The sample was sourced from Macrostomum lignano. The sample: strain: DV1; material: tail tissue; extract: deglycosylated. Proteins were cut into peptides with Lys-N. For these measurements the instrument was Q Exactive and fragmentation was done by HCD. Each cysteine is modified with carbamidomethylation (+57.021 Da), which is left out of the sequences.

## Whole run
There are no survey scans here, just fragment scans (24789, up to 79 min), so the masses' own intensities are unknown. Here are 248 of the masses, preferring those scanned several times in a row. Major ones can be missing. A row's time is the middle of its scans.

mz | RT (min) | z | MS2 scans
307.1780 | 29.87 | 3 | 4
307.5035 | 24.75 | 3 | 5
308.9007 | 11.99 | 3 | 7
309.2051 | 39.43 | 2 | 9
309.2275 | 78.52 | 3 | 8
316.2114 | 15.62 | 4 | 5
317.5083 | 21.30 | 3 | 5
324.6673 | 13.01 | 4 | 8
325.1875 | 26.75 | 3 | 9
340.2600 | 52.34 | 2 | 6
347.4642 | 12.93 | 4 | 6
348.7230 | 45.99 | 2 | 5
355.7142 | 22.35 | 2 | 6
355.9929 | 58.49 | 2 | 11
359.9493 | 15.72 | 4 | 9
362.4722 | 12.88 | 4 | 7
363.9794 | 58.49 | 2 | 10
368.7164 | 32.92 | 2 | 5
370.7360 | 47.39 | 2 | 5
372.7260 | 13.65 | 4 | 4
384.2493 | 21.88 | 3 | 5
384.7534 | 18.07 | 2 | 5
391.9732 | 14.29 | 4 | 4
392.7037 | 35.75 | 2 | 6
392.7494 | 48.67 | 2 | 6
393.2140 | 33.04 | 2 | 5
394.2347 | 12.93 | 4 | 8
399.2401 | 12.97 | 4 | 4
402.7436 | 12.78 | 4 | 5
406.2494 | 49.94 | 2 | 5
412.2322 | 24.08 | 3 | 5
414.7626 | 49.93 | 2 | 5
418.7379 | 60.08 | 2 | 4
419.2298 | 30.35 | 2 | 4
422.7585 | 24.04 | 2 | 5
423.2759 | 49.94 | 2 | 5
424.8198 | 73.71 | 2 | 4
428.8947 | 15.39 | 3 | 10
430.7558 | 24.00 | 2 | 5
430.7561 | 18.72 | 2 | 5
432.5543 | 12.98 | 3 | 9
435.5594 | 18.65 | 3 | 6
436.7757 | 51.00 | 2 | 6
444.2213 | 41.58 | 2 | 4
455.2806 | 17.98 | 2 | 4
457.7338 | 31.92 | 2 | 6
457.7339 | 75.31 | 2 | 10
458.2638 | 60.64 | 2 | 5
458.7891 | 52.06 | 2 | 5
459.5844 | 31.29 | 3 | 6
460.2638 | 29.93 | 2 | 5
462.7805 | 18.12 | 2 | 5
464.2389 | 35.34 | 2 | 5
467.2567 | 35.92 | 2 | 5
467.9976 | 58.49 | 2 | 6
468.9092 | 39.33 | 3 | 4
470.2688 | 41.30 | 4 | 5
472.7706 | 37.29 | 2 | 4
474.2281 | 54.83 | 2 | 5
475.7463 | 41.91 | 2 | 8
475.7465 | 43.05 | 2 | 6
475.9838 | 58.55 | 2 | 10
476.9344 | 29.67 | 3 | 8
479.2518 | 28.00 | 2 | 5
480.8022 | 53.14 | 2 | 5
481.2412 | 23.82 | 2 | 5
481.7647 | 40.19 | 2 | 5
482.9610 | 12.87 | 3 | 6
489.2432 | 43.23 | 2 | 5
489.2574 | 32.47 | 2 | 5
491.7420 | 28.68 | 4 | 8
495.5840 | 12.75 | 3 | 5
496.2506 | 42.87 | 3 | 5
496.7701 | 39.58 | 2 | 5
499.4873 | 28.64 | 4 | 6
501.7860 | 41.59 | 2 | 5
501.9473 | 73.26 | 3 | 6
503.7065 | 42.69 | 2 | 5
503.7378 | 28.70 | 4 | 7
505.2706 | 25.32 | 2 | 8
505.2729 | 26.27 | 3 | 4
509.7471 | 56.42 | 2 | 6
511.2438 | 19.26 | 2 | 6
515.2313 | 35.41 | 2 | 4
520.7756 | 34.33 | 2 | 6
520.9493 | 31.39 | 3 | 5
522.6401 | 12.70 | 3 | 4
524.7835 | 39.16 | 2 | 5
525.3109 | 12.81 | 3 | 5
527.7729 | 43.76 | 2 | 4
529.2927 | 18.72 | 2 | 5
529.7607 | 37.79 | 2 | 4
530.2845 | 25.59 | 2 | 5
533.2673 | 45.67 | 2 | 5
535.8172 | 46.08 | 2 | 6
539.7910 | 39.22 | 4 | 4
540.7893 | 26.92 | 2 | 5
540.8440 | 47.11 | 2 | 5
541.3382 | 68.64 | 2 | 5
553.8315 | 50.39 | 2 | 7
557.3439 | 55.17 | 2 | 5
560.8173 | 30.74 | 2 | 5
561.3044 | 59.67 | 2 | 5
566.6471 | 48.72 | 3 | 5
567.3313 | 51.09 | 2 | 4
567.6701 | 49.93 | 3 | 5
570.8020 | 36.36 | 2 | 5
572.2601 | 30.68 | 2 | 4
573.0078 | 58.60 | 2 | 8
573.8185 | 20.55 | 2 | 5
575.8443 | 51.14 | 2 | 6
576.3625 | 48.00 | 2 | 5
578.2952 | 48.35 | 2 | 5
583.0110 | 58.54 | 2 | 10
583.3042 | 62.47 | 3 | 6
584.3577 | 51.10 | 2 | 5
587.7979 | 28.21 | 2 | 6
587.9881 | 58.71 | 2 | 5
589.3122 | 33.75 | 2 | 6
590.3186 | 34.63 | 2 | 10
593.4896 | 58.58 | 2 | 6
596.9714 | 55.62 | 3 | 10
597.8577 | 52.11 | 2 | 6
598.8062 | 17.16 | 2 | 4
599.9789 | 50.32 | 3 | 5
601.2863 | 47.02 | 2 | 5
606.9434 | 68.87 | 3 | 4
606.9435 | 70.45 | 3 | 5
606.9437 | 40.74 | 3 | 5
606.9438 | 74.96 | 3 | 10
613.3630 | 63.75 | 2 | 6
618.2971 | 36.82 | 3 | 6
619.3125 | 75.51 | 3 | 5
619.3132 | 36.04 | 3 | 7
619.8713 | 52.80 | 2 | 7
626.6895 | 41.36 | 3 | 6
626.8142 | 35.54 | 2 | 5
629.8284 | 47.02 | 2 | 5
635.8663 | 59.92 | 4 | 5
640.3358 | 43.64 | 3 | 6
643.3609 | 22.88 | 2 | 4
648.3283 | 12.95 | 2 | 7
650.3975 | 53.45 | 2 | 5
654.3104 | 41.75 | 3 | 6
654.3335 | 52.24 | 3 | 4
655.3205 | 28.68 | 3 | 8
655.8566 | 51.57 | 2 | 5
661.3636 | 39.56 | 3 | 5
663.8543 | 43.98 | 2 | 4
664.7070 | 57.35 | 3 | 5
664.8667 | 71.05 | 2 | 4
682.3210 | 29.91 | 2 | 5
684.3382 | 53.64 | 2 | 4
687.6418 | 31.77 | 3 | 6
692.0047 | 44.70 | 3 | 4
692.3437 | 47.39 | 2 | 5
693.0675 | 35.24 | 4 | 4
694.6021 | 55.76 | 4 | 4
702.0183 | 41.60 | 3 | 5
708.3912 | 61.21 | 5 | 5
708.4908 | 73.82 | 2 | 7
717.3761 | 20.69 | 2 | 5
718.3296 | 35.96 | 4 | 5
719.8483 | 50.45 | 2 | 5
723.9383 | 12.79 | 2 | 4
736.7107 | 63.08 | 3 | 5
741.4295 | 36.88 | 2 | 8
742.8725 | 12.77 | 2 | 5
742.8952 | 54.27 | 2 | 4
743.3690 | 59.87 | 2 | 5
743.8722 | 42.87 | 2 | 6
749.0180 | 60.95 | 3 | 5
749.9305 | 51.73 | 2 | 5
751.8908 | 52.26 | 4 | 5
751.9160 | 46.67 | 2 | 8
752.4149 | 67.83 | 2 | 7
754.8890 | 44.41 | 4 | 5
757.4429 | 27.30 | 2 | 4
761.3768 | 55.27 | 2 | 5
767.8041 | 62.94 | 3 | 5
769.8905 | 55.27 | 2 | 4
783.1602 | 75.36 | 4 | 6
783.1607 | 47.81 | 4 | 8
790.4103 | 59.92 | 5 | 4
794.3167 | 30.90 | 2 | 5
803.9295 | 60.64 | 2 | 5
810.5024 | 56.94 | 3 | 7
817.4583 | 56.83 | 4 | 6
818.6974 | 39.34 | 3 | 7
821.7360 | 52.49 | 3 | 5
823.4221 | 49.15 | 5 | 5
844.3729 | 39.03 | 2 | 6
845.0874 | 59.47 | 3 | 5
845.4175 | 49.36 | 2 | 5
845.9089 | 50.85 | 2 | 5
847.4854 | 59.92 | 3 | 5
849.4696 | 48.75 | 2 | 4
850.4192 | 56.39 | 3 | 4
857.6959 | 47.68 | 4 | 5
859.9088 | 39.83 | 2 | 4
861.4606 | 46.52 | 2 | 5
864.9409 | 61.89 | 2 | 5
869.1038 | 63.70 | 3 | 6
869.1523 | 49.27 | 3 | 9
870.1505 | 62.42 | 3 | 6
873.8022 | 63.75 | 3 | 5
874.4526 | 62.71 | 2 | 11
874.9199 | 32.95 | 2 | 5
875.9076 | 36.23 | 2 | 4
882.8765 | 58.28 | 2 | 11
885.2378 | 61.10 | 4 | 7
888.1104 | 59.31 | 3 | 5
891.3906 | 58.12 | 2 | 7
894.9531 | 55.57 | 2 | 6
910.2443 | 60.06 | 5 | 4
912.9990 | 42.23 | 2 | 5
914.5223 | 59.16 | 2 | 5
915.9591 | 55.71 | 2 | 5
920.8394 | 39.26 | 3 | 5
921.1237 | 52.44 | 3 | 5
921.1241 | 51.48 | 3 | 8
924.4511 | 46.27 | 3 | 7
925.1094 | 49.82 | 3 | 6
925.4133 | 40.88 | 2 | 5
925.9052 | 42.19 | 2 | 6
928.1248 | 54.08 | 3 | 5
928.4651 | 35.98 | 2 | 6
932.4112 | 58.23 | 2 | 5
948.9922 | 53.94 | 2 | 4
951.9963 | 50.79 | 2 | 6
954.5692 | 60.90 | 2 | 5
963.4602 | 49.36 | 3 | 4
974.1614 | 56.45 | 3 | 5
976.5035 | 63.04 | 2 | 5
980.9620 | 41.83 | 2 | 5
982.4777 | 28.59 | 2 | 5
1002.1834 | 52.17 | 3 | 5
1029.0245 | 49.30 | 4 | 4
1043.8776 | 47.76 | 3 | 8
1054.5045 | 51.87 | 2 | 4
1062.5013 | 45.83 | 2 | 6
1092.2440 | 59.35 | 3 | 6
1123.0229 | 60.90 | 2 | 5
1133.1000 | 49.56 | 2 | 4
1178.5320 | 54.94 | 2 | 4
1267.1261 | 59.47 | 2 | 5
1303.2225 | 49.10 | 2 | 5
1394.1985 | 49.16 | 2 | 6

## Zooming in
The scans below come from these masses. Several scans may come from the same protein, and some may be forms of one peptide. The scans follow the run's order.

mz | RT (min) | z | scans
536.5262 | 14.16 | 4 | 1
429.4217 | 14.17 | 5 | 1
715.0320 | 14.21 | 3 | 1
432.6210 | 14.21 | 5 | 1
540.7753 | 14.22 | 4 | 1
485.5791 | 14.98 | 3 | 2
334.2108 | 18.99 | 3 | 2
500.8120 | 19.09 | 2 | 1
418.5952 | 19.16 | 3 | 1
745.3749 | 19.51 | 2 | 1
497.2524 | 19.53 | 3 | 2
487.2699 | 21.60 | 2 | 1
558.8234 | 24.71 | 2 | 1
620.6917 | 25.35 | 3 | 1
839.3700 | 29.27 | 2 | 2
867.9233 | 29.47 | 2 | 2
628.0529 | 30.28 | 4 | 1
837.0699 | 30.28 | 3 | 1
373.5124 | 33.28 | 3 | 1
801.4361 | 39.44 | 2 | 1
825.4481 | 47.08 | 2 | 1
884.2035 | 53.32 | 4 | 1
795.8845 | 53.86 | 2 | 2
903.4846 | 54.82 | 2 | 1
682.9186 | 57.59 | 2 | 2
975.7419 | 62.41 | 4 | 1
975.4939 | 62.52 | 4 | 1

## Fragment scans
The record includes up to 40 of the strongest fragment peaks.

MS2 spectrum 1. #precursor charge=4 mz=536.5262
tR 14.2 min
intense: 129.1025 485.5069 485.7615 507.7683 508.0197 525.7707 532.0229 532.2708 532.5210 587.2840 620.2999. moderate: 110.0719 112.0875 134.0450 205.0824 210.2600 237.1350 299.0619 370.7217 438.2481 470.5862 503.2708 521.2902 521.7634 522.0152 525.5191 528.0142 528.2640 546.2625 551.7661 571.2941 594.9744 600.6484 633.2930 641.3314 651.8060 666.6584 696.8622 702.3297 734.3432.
Marked peaks:
134.05: y_1
205.08: y_2
546.26: y_5
633.29: y_6
734.34: y_7
551.77: y_10^2
587.28: y_11^2
651.81: y_12^2
702.33: y_13^2
620.30: y_17^3
370.72: b_6^2
485.76: b_8^2
521.29: b_9^2
470.59: b_12^3
571.29: b_15^3
594.97: b_16^3
696.86: b_12-NH3^2
532.02: precursor-H2O^4
532.27: precursor-NH3^4
112.09: imm R-NH3
532.52: precursor-NH3^4 iso1
Leading candidate: KRAMPRTEAPRDTSNARAD (99%)
Protein: RRM domain-containing protein (BOX15_Mlig032518g1, A0A267DLK1)

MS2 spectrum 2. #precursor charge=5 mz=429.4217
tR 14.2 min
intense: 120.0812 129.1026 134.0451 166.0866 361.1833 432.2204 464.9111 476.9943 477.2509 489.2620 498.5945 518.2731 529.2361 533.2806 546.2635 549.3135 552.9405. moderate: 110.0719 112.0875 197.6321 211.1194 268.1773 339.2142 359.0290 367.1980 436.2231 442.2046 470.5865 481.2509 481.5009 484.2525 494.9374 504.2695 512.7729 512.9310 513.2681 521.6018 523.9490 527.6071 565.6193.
The same neutral mass as scan 1, in a different charge state and at about the same time. Shared peaks include scan 1's b_12^3, y_1 and y_5.
Marked peaks:
134.05: y_1
361.18: y_3
432.22: y_4
546.26: y_5
552.94: y_15^3
470.59: b_12^3
504.27: b_13^3
533.28: b_14^3
529.24: y_5-NH3
268.18: b_2-NH3
339.21: b_3-NH3
477.25: b_8-NH3^2
512.77: b_9-NH3^2
484.25: int PRTE
112.09: imm R-NH3
Leading candidate: KRAMPRTEAPRDTSNARAD (90%)
Protein: RRM domain-containing protein (BOX15_Mlig032518g1, A0A267DLK1)

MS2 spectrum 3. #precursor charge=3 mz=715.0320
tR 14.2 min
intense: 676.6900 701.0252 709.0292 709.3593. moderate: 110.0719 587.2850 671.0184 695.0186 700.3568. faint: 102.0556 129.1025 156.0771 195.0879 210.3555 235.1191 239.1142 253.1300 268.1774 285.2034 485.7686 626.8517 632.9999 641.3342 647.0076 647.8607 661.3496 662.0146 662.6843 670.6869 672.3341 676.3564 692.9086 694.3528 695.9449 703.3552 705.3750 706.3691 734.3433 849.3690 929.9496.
Same neutral mass as scan 1, at another charge and at about the same time. Shared peaks include that scan's b_8^2, y_7 and y_11^2.
Marked peaks:
734.34: y_7
849.37: y_8
587.29: y_11^2
929.95: y_17^2
672.33: y_18^3
285.20: b_2
485.77: b_8^2
647.86: b_11^2
705.38: b_12^2
268.18: b_2-NH3
709.03: precursor-H2O^3
709.36: precursor-NH3^3
102.06: imm E
Leading candidate: KRAMPRTEAPRDTSNARAD (60%)
Protein: RRM domain-containing protein (BOX15_Mlig032518g1, A0A267DLK1), if the peptide is right

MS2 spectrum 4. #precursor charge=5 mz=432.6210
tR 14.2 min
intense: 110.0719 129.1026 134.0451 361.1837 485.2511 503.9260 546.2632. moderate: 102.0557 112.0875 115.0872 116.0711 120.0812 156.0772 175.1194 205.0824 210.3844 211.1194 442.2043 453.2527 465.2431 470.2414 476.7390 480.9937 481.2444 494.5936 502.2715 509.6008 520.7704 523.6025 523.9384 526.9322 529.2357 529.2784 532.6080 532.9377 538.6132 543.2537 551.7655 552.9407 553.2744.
Compared with scan 1, this peptide measures about 15.99 Da heavier. Shared peaks include that scan's y_1, y_2, y_5 and y_10^2. Shifted by that mass, divided by the ion's charge: scan 1's b_9^2 to 529.28.
Marked peaks:
134.05: y_1
205.08: y_2
361.18: y_3
546.26: y_5
551.77: y_10^2
552.94: y_15^3
529.28: b_9^2
509.60: b_13^3
538.61: b_14^3
529.24: y_5-NH3
543.25: y_10-NH3^2
485.25: b_8-NH3^2
520.77: b_9-NH3^2
102.06: imm E
112.09: imm R-NH3
553.27: y_15^3 iso1
Leading candidate: KRAM(+15.99)PRTEAPRDTSNARAD (90%)
Protein: RRM domain-containing protein (BOX15_Mlig032518g1, A0A267DLK1)

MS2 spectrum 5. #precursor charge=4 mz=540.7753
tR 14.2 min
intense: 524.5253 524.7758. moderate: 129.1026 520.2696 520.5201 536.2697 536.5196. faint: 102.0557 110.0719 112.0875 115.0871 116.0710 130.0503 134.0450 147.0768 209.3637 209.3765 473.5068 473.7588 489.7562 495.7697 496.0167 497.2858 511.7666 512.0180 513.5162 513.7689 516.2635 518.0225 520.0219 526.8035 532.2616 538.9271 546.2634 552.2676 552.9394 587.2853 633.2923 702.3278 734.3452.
Marked peaks:
134.05: y_1
546.26: y_5
633.29: y_6
734.35: y_7
587.29: y_11^2
702.33: y_13^2
552.94: y_15^3
524.53: precursor-CH4SO^4
536.27: precursor-NH3^4
102.06: imm E
112.09: imm R-NH3
524.78: precursor-CH4SO^4 iso1
536.52: precursor-NH3^4 iso1
Leading candidate: KRAM(+15.99)PRTEAPRDTSNARAD via the M+1 peak (70%); or KRAMP(+15.99)RTEAPRDTSNARAD via the M+1 peak (15%)
The doubt is over which residue is modified.
Protein: RRM domain-containing protein (BOX15_Mlig032518g1, A0A267DLK1)

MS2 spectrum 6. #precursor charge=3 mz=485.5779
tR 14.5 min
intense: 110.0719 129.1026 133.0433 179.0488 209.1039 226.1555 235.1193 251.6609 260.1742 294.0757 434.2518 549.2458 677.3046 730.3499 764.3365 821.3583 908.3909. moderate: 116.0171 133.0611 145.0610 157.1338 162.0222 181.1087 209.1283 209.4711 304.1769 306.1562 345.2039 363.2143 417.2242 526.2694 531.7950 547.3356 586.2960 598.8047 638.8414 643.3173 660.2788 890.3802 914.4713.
Marked peaks:
179.05: y_1
294.08: y_2
549.25: y_4
677.30: y_5
764.34: y_6
821.36: y_7
908.39: y_8
226.16: b_2
363.21: b_3
434.25: b_4
547.34: b_5
531.80: b_10^2
638.84: b_12^2
660.28: y_5-NH3
890.38: y_8-H2O
209.13: b_2-NH3
345.20: b_3-H2O
417.22: b_4-NH3
145.06: int SG
181.11: int HA-CO
209.10: int HA
235.12: int PH
306.16: int PHA
110.07: imm H
133.04: imm C(cam)
Leading candidate: KPHAISGSQRVDC (99%)
Protein: RRM domain-containing protein (BOX15_Mlig032518g1, A0A267DLK1)

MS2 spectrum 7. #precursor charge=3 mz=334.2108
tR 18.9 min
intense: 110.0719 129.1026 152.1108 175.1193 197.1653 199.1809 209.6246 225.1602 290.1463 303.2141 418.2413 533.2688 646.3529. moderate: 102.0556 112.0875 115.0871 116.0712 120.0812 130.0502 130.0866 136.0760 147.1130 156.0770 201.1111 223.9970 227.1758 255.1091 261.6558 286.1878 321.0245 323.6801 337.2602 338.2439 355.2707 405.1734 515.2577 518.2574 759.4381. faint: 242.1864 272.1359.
Marked peaks:
147.11: y_1
303.21: y_2
152.11: y_2^2
418.24: y_3
209.62: y_3^2
533.27: y_4
646.35: y_5
323.68: y_5^2
759.44: y_6
242.19: b_2
355.27: b_3
129.10: y_1-H2O
130.09: y_1-NH3
286.19: y_2-NH3
201.11: y_3-NH3^2
515.26: y_4-H2O
225.16: b_2-NH3
337.26: b_3-H2O
338.24: b_3-NH3
199.18: int LI-CO
227.18: int LI
272.14: int DR
112.09: imm R-NH3
Leading candidate: KLIIDDRK (99%)
Protein: Uncharacterized protein (BOX15_Mlig028919g1, A0A267EVE8)

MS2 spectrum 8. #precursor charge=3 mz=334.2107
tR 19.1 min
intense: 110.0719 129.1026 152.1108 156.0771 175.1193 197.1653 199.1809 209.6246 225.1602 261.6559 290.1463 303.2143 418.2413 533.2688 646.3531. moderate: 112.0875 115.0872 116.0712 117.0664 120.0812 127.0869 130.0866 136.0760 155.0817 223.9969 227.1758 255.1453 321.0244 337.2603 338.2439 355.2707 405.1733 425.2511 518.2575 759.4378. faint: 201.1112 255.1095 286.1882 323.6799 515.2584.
The same precursor as scan 7 and at about the same time. Shared peaks include that scan's y_2, y_2^2, y_3, y_3^2, y_4, y_5, y_5^2 and y_6.
Marked peaks:
303.21: y_2
152.11: y_2^2
418.24: y_3
209.62: y_3^2
533.27: y_4
646.35: y_5
323.68: y_5^2
759.44: y_6
355.27: b_3
129.10: y_1-H2O
130.09: y_1-NH3
286.19: y_2-NH3
201.11: y_3-NH3^2
515.26: y_4-H2O
225.16: b_2-NH3
337.26: b_3-H2O
338.24: b_3-NH3
199.18: int LI-CO
227.18: int LI
112.09: imm R-NH3
Leading candidate: KLIIDDRK (99%)
Protein: Uncharacterized protein (BOX15_Mlig028919g1, A0A267EVE8)

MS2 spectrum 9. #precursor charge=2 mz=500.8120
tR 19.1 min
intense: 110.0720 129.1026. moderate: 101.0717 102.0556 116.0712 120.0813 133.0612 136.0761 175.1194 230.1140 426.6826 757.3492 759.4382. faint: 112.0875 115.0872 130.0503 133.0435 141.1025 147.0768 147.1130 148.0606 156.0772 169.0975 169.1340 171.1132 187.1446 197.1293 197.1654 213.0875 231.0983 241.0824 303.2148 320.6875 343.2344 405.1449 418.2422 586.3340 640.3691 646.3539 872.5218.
Same neutral mass as scan 8, in a different charge state and at about the same time. Recurring here: scan 8's y_2, y_3, y_5 and y_6.
Marked peaks:
147.11: y_1
303.21: y_2
418.24: y_3
646.35: y_5
759.44: y_6
872.52: y_7
129.10: y_1-H2O
112.09: imm R-NH3
Leading candidate: KLIIDDRK (90%)
Protein: Uncharacterized protein (BOX15_Mlig028919g1, A0A267EVE8)

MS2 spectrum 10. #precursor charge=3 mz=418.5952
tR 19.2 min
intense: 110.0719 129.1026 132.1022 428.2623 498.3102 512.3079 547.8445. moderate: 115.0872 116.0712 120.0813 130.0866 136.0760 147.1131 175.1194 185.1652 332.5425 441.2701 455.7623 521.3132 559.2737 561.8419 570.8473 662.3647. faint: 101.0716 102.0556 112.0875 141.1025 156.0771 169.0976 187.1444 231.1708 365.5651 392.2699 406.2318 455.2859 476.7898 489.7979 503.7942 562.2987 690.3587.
Marked peaks:
132.10: y_1
231.17: y_2
521.31: y_9^2
570.85: y_10^2
428.26: b_7^2
476.79: b_8^2
512.31: b_9^2
561.84: b_10^2
503.79: b_9-NH3^2
185.17: a_2
112.09: imm R-NH3
Leading candidate: IVKRSRDPAVL (99%)
Protein: UPF0160 protein MYG1, mitochondrial (A0A1I8IWH6)

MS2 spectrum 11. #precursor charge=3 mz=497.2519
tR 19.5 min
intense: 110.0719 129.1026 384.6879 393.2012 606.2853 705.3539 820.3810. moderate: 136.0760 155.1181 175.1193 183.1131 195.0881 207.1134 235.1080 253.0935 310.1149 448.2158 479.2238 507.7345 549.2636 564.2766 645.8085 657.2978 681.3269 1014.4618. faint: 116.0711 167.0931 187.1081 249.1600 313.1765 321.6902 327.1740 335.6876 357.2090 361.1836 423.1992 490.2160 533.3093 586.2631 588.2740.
Marked peaks:
175.12: y_1
361.18: y_3
448.22: y_4
549.26: y_5
606.29: y_6
705.35: y_7
820.38: y_8
479.22: y_9^2
1014.46: y_10
507.73: y_10^2
564.28: y_11^2
645.81: y_12^2
681.33: y_13^2
533.31: b_5
335.69: b_6^2
393.20: b_7^2
588.27: y_6-H2O
183.11: b_2-NH3
327.17: b_6-NH3^2
384.69: b_7-NH3^2
167.09: int GH-CO
195.09: int GH
207.11: int AY-CO
235.11: int AY
253.09: int HD
310.11: int GHD
423.20: int LGHD
110.07: imm H
136.08: imm Y
Leading candidate: KAYLGHDVGTSGER (99%)
Protein: H15 domain-containing protein (A0A1I8G187)

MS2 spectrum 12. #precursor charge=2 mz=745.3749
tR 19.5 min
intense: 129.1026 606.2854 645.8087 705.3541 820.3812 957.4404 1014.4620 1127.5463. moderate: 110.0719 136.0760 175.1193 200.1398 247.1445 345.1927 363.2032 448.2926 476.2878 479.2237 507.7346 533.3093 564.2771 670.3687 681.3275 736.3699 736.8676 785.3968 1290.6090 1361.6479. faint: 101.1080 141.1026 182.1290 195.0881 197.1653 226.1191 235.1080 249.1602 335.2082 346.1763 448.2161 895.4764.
Same neutral mass as scan 11, at another charge and at about the same time. Shared peaks include scan 11's y_7, y_8, y_9^2, y_10, y_10^2, y_11^2, y_12^2 and y_13^2.
Marked peaks:
175.12: y_1
448.22: y_4
606.29: y_6
705.35: y_7
820.38: y_8
957.44: y_9
479.22: y_9^2
1014.46: y_10
507.73: y_10^2
1127.55: y_11
564.28: y_11^2
1290.61: y_12
645.81: y_12^2
1361.65: y_13
681.33: y_13^2
200.14: b_2
363.20: b_3
476.29: b_4
533.31: b_5
670.37: b_6
785.40: b_7
182.13: b_2-H2O
345.19: b_3-H2O
346.18: b_3-NH3
101.11: a_1
335.21: a_3
448.29: a_4
736.37: precursor-H2O^2
736.87: precursor-NH3^2
195.09: int GH
235.11: int AY
110.07: imm H
136.08: imm Y
Leading candidate: KAYLGHDVGTSGER (99%)
Protein: H15 domain-containing protein (A0A1I8G187)

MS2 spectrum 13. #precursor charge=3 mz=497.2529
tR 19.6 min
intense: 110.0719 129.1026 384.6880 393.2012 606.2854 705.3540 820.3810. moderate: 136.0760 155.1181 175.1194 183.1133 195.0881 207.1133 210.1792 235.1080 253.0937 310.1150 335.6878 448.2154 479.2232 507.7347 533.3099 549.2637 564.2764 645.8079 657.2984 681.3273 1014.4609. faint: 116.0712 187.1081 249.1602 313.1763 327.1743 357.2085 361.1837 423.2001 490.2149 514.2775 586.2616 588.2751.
Same neutral mass as scan 12, at another charge and at about the same time. The peaks in common include that scan's y_7, y_8, y_9^2, y_10, y_10^2, y_11^2, y_12^2 and y_13^2.
Marked peaks:
175.12: y_1
361.18: y_3
448.22: y_4
549.26: y_5
606.29: y_6
705.35: y_7
820.38: y_8
479.22: y_9^2
1014.46: y_10
507.73: y_10^2
564.28: y_11^2
645.81: y_12^2
681.33: y_13^2
533.31: b_5
335.69: b_6^2
393.20: b_7^2
588.28: y_6-H2O
183.11: b_2-NH3
327.17: b_6-NH3^2
384.69: b_7-NH3^2
195.09: int GH
207.11: int AY-CO
235.11: int AY
253.09: int HD
310.12: int GHD
423.20: int LGHD
110.07: imm H
136.08: imm Y
Leading candidate: KAYLGHDVGTSGER (99%)
Protein: H15 domain-containing protein (A0A1I8G187)

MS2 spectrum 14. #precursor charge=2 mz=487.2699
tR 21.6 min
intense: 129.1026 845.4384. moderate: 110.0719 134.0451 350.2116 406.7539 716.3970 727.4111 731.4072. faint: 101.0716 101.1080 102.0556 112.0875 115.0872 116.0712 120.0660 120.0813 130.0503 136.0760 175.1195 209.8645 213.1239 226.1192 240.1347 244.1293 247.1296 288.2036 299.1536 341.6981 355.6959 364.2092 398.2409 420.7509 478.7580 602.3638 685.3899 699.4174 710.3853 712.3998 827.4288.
Marked peaks:
134.05: y_1
247.13: y_2
716.40: y_6
845.44: y_7
727.41: b_6
364.21: b_6^2
420.75: b_7^2
827.43: y_7-H2O
240.13: b_2-H2O
299.15: b_5-NH3^2
710.39: b_6-NH3
355.70: b_6-NH3^2
101.11: a_1
699.42: a_6
478.76: precursor-NH3^2
102.06: imm E
112.09: imm R-NH3
Leading candidate: KEARELLD (99%)
Protein: Caprin-1_dimer domain-containing protein (A0A1I8G4E3)

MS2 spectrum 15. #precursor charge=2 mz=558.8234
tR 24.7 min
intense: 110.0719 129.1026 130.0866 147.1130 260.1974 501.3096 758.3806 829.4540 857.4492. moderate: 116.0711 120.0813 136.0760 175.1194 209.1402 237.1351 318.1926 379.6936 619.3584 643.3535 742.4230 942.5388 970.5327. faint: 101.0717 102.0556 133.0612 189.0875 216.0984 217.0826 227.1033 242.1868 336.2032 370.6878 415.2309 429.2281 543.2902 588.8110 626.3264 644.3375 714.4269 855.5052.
Marked peaks:
147.11: y_1
260.20: y_2
501.31: y_9^2
217.08: b_2
543.29: b_5
644.34: b_6
758.38: b_7
379.69: b_7^2
857.45: b_8
429.23: b_8^2
970.53: b_9
129.10: y_1-H2O
130.09: y_1-NH3
242.19: y_2-H2O
626.33: b_6-H2O
370.69: b_7-H2O^2
189.09: a_2
829.45: a_8
942.54: a_9
216.10: int TN
Leading candidate: DTRAVTNVIK (99%)
Protein: H15 domain-containing protein (A0A1I8G187)

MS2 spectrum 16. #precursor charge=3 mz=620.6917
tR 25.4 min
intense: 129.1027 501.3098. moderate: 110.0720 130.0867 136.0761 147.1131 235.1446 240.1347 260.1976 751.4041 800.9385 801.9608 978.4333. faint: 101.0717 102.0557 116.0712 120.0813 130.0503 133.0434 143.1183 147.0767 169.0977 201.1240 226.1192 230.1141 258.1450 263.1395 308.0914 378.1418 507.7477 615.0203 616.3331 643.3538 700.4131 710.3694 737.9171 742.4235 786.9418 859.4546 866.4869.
Compared with scan 15, this peptide measures about 743.42 Da heavier. The peaks in common include scan 15's y_1, y_2 and y_9^2. Moved by the same mass, divided by the ion's charge: scan 15's b_7^2 to 751.40 (b_14^2 here), b_8^2 to 800.94 (b_15^2 here).
Marked peaks:
147.11: y_1
260.20: y_2
501.31: y_9^2
737.92: y_14^2
801.96: y_15^2
866.49: y_16^2
258.15: b_2
859.45: b_8
751.40: b_14^2
800.94: b_15^2
129.10: y_1-H2O
130.09: y_1-NH3
240.13: b_2-H2O
615.02: precursor-NH3^3
102.06: imm E
Leading candidate: KEKSTLGDTRAVTNVIK (90%)
Protein: H15 domain-containing protein (A0A1I8G187)

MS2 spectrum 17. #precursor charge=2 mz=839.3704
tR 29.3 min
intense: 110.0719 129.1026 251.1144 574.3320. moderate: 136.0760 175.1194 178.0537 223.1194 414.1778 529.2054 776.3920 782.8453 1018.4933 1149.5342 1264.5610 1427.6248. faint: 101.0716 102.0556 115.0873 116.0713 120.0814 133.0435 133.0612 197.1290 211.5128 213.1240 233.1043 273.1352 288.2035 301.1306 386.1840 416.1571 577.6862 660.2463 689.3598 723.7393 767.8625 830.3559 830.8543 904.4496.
Marked peaks:
175.12: y_1
288.20: y_2
574.33: y_5
689.36: y_6
776.39: y_7
904.45: y_8
1018.49: y_9
1149.53: y_10
1264.56: y_11
1427.62: y_12
782.85: y_13^2
251.11: b_2
414.18: b_3
529.21: b_4
660.25: b_5
233.10: b_2-H2O
223.12: a_2
386.18: a_3
830.85: precursor-NH3^2
273.14: int HY-CO
301.13: int HY
416.16: int HYD
101.07: imm Q
110.07: imm H
136.08: imm Y
Leading candidate: (+42.01)-AHYDMNQSDGTQLR (99%)
Protein: RRM domain-containing protein (BOX15_Mlig032518g1, A0A267DLK1)

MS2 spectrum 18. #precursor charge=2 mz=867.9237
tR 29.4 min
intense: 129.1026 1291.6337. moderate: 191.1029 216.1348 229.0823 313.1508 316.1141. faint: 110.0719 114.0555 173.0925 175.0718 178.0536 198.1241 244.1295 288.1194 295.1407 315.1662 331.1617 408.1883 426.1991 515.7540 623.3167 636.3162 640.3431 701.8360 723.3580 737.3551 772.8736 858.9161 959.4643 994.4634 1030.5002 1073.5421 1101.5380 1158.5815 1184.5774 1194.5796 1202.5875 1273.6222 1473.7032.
Marked peaks:
191.10: y_2
994.46: y_10
1194.58: y_12
1291.63: y_13
114.06: b_1
229.08: b_2
316.11: b_3
636.32: b_12^2
701.84: b_13^2
1473.70: b_14
737.36: b_14^2
772.87: b_15^2
173.09: y_2-H2O
244.13: y_3-H2O
315.17: y_4-H2O
1273.62: y_13-H2O
426.20: b_4-H2O
288.12: a_3
858.92: precursor-H2O^2
198.12: int SK-H2O
216.13: int SK
313.15: int DSK-H2O
331.16: int DSK
640.34: int PSIARD
Leading candidate: (+42.01)-ADSKPSIARDSTMAATA (99%)
Protein: H15 domain-containing protein (A0A1I8G187)

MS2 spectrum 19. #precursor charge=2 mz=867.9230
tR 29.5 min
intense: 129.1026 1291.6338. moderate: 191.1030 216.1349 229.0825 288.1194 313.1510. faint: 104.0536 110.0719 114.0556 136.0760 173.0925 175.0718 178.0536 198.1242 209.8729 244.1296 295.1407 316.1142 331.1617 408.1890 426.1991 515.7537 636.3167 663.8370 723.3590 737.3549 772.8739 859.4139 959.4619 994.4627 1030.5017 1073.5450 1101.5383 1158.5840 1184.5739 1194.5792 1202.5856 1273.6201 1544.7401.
Same precursor as scan 18 and at about the same time. The peaks in common include scan 18's b_3, b_12^2, b_14^2, b_15^2, y_2, y_10, y_12 and y_13.
Marked peaks:
191.10: y_2
994.46: y_10
1194.58: y_12
1291.63: y_13
114.06: b_1
229.08: b_2
316.11: b_3
636.32: b_12^2
737.35: b_14^2
1544.74: b_15
772.87: b_15^2
173.09: y_2-H2O
244.13: y_3-H2O
1273.62: y_13-H2O
426.20: b_4-H2O
288.12: a_3
859.41: precursor-NH3^2
198.12: int SK-H2O
216.13: int SK
313.15: int DSK-H2O
331.16: int DSK
104.05: imm M
Leading candidate: (+42.01)-ADSKPSIARDSTMAATA (99%)
Protein: H15 domain-containing protein (A0A1I8G187)

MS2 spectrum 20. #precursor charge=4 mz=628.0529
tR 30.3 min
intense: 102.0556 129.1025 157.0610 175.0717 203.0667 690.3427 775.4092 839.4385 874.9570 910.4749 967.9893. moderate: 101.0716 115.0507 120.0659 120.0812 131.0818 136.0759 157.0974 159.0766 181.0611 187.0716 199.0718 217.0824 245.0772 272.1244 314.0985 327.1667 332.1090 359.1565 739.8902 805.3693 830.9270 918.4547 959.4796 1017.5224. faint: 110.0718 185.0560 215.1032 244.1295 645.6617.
Marked peaks:
120.07: y_1
690.34: y_6
805.37: y_7
918.45: y_8
1017.52: y_9
739.89: y_13^2
775.41: y_14^2
839.44: y_15^2
874.96: y_16^2
910.47: y_17^2
967.99: y_18^2
645.66: y_18^3
203.07: b_2
332.11: b_3
102.06: y_1-H2O
830.93: y_15-NH3^2
959.48: y_18-NH3^2
185.06: b_2-H2O
314.10: b_3-H2O
175.07: a_2
129.10: int GV-CO
157.10: int GV
159.08: int DA-CO
187.07: int DA
199.07: int ES-H2O
215.10: int VD
217.08: int ES
244.13: int SGV
245.08: int DE
272.12: int GVD
359.16: int SGVD
101.07: imm Q
110.07: imm H
Leading candidate: SDESGVDAAQAARPHVLDGREVET (99%)
Protein: RRM domain-containing protein (BOX15_Mlig032518g1, A0A267DLK1)

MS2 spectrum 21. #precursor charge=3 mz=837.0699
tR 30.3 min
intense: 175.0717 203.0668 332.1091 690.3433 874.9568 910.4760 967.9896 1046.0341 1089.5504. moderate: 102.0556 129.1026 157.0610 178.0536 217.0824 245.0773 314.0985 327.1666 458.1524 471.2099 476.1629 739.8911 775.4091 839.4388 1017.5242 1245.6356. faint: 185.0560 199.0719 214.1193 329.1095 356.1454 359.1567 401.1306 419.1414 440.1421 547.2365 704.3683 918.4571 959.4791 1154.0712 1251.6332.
Same neutral mass as scan 20, at another charge and at about the same time. Recurring here: scan 20's y_8, y_9, y_13^2, y_14^2, y_15^2, y_16^2, y_17^2 and y_18^2.
Marked peaks:
690.34: y_6
918.46: y_8
1017.52: y_9
1251.63: y_11
704.37: y_12^2
739.89: y_13^2
775.41: y_14^2
839.44: y_15^2
874.96: y_16^2
910.48: y_17^2
967.99: y_18^2
1046.03: y_20^2
1089.55: y_21^2
1154.07: y_22^2
203.07: b_2
332.11: b_3
419.14: b_4
476.16: b_5
102.06: y_1-H2O
959.48: y_18-NH3^2
185.06: b_2-H2O
314.10: b_3-H2O
401.13: b_4-H2O
458.15: b_5-H2O
175.07: a_2
199.07: int ES-H2O
217.08: int ES
245.08: int DE
359.16: int SGVD
Leading candidate: SDESGVDAAQAARPHVLDGREVET (99%)
Protein: RRM domain-containing protein (BOX15_Mlig032518g1, A0A267DLK1)

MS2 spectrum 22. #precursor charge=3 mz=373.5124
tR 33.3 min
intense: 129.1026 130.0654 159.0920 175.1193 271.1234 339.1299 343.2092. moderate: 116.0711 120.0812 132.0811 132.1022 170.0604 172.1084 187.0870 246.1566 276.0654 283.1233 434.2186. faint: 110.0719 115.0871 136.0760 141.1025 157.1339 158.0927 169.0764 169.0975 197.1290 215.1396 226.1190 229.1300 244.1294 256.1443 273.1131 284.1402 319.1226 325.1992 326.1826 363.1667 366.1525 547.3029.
Marked peaks:
175.12: y_1
246.16: y_2
343.21: y_3
172.11: y_3^2
244.13: b_2
158.09: y_1-NH3
229.13: y_2-NH3
325.20: y_3-H2O
326.18: y_3-NH3
226.12: b_2-H2O
141.10: int PA-CO
169.10: int PA
256.14: int WP-CO
276.07: int DC
284.14: int WP
159.09: imm W
Leading candidate: KDCWWPAR (99%)
Protein: UPF0160 protein MYG1, mitochondrial (A0A1I8IWH6)

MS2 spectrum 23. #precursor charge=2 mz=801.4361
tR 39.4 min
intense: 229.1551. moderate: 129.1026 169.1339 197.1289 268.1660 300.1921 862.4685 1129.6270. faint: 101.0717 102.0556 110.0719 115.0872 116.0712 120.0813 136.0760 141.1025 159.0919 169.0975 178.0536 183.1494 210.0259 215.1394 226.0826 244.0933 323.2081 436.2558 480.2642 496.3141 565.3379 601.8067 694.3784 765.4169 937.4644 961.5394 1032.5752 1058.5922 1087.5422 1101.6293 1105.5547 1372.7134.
Marked peaks: no assignments
Leading candidate: not identified

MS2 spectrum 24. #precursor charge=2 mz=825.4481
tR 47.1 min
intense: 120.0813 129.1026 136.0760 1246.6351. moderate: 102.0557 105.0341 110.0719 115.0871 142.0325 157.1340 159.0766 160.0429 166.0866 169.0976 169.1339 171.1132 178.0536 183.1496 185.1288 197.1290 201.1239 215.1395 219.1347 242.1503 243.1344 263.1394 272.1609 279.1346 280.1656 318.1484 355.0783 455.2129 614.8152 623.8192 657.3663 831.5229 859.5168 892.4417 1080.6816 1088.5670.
Marked peaks:
219.13: y_2
892.44: b_8
1088.57: b_10
1246.64: b_12
623.82: b_12^2
201.12: y_2-H2O
272.16: y_3-H2O
614.82: b_12-H2O^2
242.15: int GLA
102.06: imm E
120.08: imm F
Leading candidate: KELFTGESPVTGLALS via the M+1 peak (90%)
Protein: Caprin-1_dimer domain-containing protein (A0A1I8G4E3)

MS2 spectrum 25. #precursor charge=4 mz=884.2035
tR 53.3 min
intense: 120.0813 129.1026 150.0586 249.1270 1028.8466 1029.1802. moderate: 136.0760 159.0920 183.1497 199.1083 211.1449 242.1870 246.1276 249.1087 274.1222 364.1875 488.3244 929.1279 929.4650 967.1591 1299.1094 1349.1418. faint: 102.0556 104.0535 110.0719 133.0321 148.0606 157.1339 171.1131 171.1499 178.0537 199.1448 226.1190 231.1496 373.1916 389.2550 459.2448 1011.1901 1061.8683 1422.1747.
Marked peaks:
150.06: y_1
249.13: y_2
929.47: y_16^2
242.19: b_2
389.26: b_3
488.32: b_4
929.13: b_25^3
1028.85: b_28^3
1061.87: b_29^3
102.06: imm E
104.05: imm M
110.07: imm H
120.08: imm F
136.08: imm Y
1029.18: b_28^3 iso1
Leading candidate: KLFVGGLSANISDEELRHHFGQYGELADVVVM via the M+3 peak (90%)
Protein: RRM domain-containing protein (BOX15_Mlig032518g1, A0A267DLK1)

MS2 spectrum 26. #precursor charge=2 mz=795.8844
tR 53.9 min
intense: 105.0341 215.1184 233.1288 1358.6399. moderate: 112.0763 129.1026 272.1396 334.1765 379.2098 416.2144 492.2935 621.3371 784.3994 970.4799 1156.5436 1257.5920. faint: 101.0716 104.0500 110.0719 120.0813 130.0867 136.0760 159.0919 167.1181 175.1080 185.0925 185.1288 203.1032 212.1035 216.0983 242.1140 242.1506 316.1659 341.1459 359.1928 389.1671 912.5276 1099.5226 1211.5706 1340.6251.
Marked peaks: no assignments
Leading candidate: none found

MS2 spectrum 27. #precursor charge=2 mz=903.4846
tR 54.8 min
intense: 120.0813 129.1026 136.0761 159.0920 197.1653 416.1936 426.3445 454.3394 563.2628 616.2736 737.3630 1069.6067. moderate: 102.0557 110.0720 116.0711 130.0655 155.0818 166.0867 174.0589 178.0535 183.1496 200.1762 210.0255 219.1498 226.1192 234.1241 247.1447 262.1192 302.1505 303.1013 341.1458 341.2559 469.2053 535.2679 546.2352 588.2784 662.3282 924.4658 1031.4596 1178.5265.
Marked peaks:
737.36: y_7
341.26: b_3
454.34: b_4
1069.61: b_9
200.18: a_2
426.34: a_4
302.15: int FPG
341.15: int PQD
416.19: int PGFN
469.21: int PQDQ
563.26: int PGFNF
616.27: int PQDQF
662.33: int PGFNFV
120.08: imm F
Leading candidate: KVLIPQDQFPGFNFVG (60%)
Protein: KH_dom_type_1 domain-containing protein (A0A1I8IW80), if the peptide is right

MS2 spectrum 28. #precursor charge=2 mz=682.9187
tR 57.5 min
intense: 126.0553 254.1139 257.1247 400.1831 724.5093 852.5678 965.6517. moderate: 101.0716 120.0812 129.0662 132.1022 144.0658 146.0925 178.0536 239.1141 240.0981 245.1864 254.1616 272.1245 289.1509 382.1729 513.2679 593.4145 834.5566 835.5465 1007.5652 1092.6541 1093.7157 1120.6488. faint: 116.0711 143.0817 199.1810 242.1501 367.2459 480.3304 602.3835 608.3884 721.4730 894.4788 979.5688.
Marked peaks:
132.10: y_1
245.19: y_2
724.51: y_6
852.57: y_7
965.65: y_8
1093.72: y_9
144.07: b_1
272.12: b_2
400.18: b_3
513.27: b_4
894.48: b_7
1007.57: b_8
1120.65: b_9
835.55: y_7-NH3
254.11: b_2-H2O
382.17: b_3-H2O
116.07: a_1
979.57: a_8
1092.65: a_9
242.15: int QI
254.16: int PR
257.12: int QQ
367.25: int PRI
480.33: int PRII
593.41: int PRIIL
101.07: imm Q
Leading candidate: (+42.01)-TQQIQPRIILL (99%)
Protein: Uncharacterized protein (BOX15_Mlig028919g1, A0A267EVE8)

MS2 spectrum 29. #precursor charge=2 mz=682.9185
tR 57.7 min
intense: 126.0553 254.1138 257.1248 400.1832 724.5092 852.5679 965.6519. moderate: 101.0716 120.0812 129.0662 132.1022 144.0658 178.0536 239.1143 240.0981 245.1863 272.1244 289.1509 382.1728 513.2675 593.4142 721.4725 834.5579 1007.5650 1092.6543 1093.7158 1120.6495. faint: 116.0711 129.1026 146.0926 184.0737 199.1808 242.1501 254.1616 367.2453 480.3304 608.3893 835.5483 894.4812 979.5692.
The same precursor as scan 28 and at about the same time. Shared peaks include that scan's b_8, b_9, y_1, y_2, y_6, y_7, y_8 and y_9.
Marked peaks:
132.10: y_1
245.19: y_2
724.51: y_6
852.57: y_7
965.65: y_8
1093.72: y_9
144.07: b_1
272.12: b_2
400.18: b_3
513.27: b_4
894.48: b_7
1007.57: b_8
1120.65: b_9
835.55: y_7-NH3
254.11: b_2-H2O
382.17: b_3-H2O
116.07: a_1
979.57: a_8
1092.65: a_9
242.15: int QI
254.16: int PR
257.12: int QQ
367.25: int PRI
480.33: int PRII
593.41: int PRIIL
101.07: imm Q
Leading candidate: (+42.01)-TQQIQPRIILL (99%)
Protein: Uncharacterized protein (BOX15_Mlig028919g1, A0A267EVE8)

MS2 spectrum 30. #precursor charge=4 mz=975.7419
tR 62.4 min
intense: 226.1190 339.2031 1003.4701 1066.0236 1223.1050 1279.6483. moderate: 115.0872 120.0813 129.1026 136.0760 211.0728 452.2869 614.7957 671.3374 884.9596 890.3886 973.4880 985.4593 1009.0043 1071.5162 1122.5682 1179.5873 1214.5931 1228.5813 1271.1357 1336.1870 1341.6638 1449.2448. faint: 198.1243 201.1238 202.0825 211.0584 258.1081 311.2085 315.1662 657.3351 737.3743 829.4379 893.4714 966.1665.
Marked peaks:
737.37: y_14^2
829.44: y_16^2
893.47: y_17^2
973.49: y_18^2
1009.00: y_19^2
1066.02: y_20^2
1122.57: y_21^2
1179.59: y_22^2
1223.11: y_23^2
1279.65: y_24^2
1336.19: y_25^2
966.17: y_27^3
315.17: b_3
890.39: b_9
1003.47: b_10
1228.58: b_12
614.80: b_12^2
1341.66: b_13
671.34: b_13^2
884.96: b_17^2
1271.14: y_24-NH3^2
985.46: b_10-H2O
198.12: int PQ-CO
201.12: int IS
202.08: int SN
226.12: int PQ
339.20: int LPQ
452.29: int LPQI
Leading candidate: KEGTDSSQGLPQIISNINACQAIAEAVRTTLGPRGMD via the M+1 peak (90%)
Protein: Uncharacterized protein (BOX15_Mlig028919g1, A0A267EVE8)

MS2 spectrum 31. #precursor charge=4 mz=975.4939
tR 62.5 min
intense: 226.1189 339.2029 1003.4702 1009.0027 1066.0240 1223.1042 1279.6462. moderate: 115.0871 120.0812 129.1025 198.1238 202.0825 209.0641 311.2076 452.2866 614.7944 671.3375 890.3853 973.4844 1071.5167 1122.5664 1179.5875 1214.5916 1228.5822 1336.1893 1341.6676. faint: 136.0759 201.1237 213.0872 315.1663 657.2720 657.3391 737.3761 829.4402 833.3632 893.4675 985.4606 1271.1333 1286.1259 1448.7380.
Marked peaks:
737.38: y_14^2
829.44: y_16^2
893.47: y_17^2
973.48: y_18^2
1009.00: y_19^2
1066.02: y_20^2
1122.57: y_21^2
1179.59: y_22^2
1223.10: y_23^2
1279.65: y_24^2
1336.19: y_25^2
1448.74: y_27^2
315.17: b_3
833.36: b_8
890.39: b_9
1003.47: b_10
1228.58: b_12
614.79: b_12^2
1341.67: b_13
671.34: b_13^2
1271.13: y_24-NH3^2
985.46: b_10-H2O
198.12: int PQ-CO
201.12: int IS
202.08: int SN
226.12: int PQ
339.20: int LPQ
452.29: int LPQI
Leading candidate: KEGTDSSQGLPQIISNINACQAIAEAVRTTLGPRGMD (90%)
Protein: Uncharacterized protein (BOX15_Mlig028919g1, A0A267EVE8)

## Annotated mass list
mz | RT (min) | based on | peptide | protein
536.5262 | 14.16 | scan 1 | KRAMPRTEAPRDTSNARAD | RRM domain-containing protein (A0A267DLK1)
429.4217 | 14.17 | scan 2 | KRAMPRTEAPRDTSNARAD | RRM domain-containing protein (A0A267DLK1)
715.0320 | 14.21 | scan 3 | KRAMPRTEAPRDTSNARAD (uncertain) | RRM domain-containing protein (A0A267DLK1), if the peptide is right
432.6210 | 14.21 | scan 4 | KRAM(+15.99)PRTEAPRDTSNARAD | RRM domain-containing protein (A0A267DLK1)
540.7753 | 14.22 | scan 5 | KRAM(+15.99)PRTEAPRDTSNARAD via the M+1 peak (site uncertain) | RRM domain-containing protein (A0A267DLK1)
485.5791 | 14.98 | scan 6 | KPHAISGSQRVDC | RRM domain-containing protein (A0A267DLK1)
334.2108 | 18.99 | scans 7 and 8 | KLIIDDRK | Uncharacterized protein (A0A267EVE8)
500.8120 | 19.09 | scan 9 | KLIIDDRK | Uncharacterized protein (A0A267EVE8)
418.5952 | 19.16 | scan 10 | IVKRSRDPAVL | UPF0160 protein MYG1, mitochondrial (A0A1I8IWH6)
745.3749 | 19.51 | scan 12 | KAYLGHDVGTSGER | H15 domain-containing protein (A0A1I8G187)
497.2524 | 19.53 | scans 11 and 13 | KAYLGHDVGTSGER | H15 domain-containing protein (A0A1I8G187)
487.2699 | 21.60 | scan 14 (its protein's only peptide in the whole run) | KEARELLD | Caprin-1_dimer domain-containing protein (A0A1I8G4E3) (rests on one peptide)
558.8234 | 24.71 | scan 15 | DTRAVTNVIK | H15 domain-containing protein (A0A1I8G187)
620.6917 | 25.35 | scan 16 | KEKSTLGDTRAVTNVIK | H15 domain-containing protein (A0A1I8G187)
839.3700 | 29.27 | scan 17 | (+42.01)-AHYDMNQSDGTQLR | RRM domain-containing protein (A0A267DLK1)
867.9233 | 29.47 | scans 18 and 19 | (+42.01)-ADSKPSIARDSTMAATA | H15 domain-containing protein (A0A1I8G187)
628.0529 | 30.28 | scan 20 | SDESGVDAAQAARPHVLDGREVET | RRM domain-containing protein (A0A267DLK1)
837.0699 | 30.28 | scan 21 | SDESGVDAAQAARPHVLDGREVET | RRM domain-containing protein (A0A267DLK1)
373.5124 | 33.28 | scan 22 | KDCWWPAR | UPF0160 protein MYG1, mitochondrial (A0A1I8IWH6)
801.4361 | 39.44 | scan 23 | unknown | -
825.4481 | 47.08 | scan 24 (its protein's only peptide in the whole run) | KELFTGESPVTGLALS via the M+1 peak | Caprin-1_dimer domain-containing protein (A0A1I8G4E3) (rests on one peptide)
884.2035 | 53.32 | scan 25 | KLFVGGLSANISDEELRHHFGQYGELADVVVM via the M+3 peak | RRM domain-containing protein (A0A267DLK1)
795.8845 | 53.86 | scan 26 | unknown | -
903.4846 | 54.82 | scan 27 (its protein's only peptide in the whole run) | KVLIPQDQFPGFNFVG (uncertain) | KH_dom_type_1 domain-containing protein (A0A1I8IW80), if the peptide is right (rests on one peptide)
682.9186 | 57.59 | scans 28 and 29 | (+42.01)-TQQIQPRIILL | Uncharacterized protein (A0A267EVE8)
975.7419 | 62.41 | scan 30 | KEGTDSSQGLPQIISNINACQAIAEAVRTTLGPRGMD via the M+1 peak | Uncharacterized protein (A0A267EVE8)
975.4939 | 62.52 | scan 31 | KEGTDSSQGLPQIISNINACQAIAEAVRTTLGPRGMD | Uncharacterized protein (A0A267EVE8)

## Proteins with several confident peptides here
- Scans 1, 2, 4, 5, 6, 17, 20, 21 and 25: 5 peptides of RRM domain-containing protein (BOX15_Mlig032518g1, A0A267DLK1). These scans cover residues 2-47, 64-106 and 167-179 of its 322 residues. Scan 3 may belong here too.
- Scans 7, 8, 9, 28, 29, 30 and 31: 3 peptides of Uncharacterized protein (BOX15_Mlig028919g1, A0A267EVE8). These scans cover residues 2-57 of its 549 residues.
- Scans 10 and 22: 2 peptides of UPF0160 protein MYG1, mitochondrial (A0A1I8IWH6). These scans cover residues 104-114 and 268-275 of its 409 residues.
- Scans 11, 12, 13, 15, 16, 18 and 19: 4 peptides of H15 domain-containing protein (A0A1I8G187). These scans cover residues 2-18, 27-43 and 61-74 of its 113 residues.
- Scans 14 and 24: 2 peptides of Caprin-1_dimer domain-containing protein (A0A1I8G4E3). These scans cover residues 132-147 and 206-213 of its 662 residues.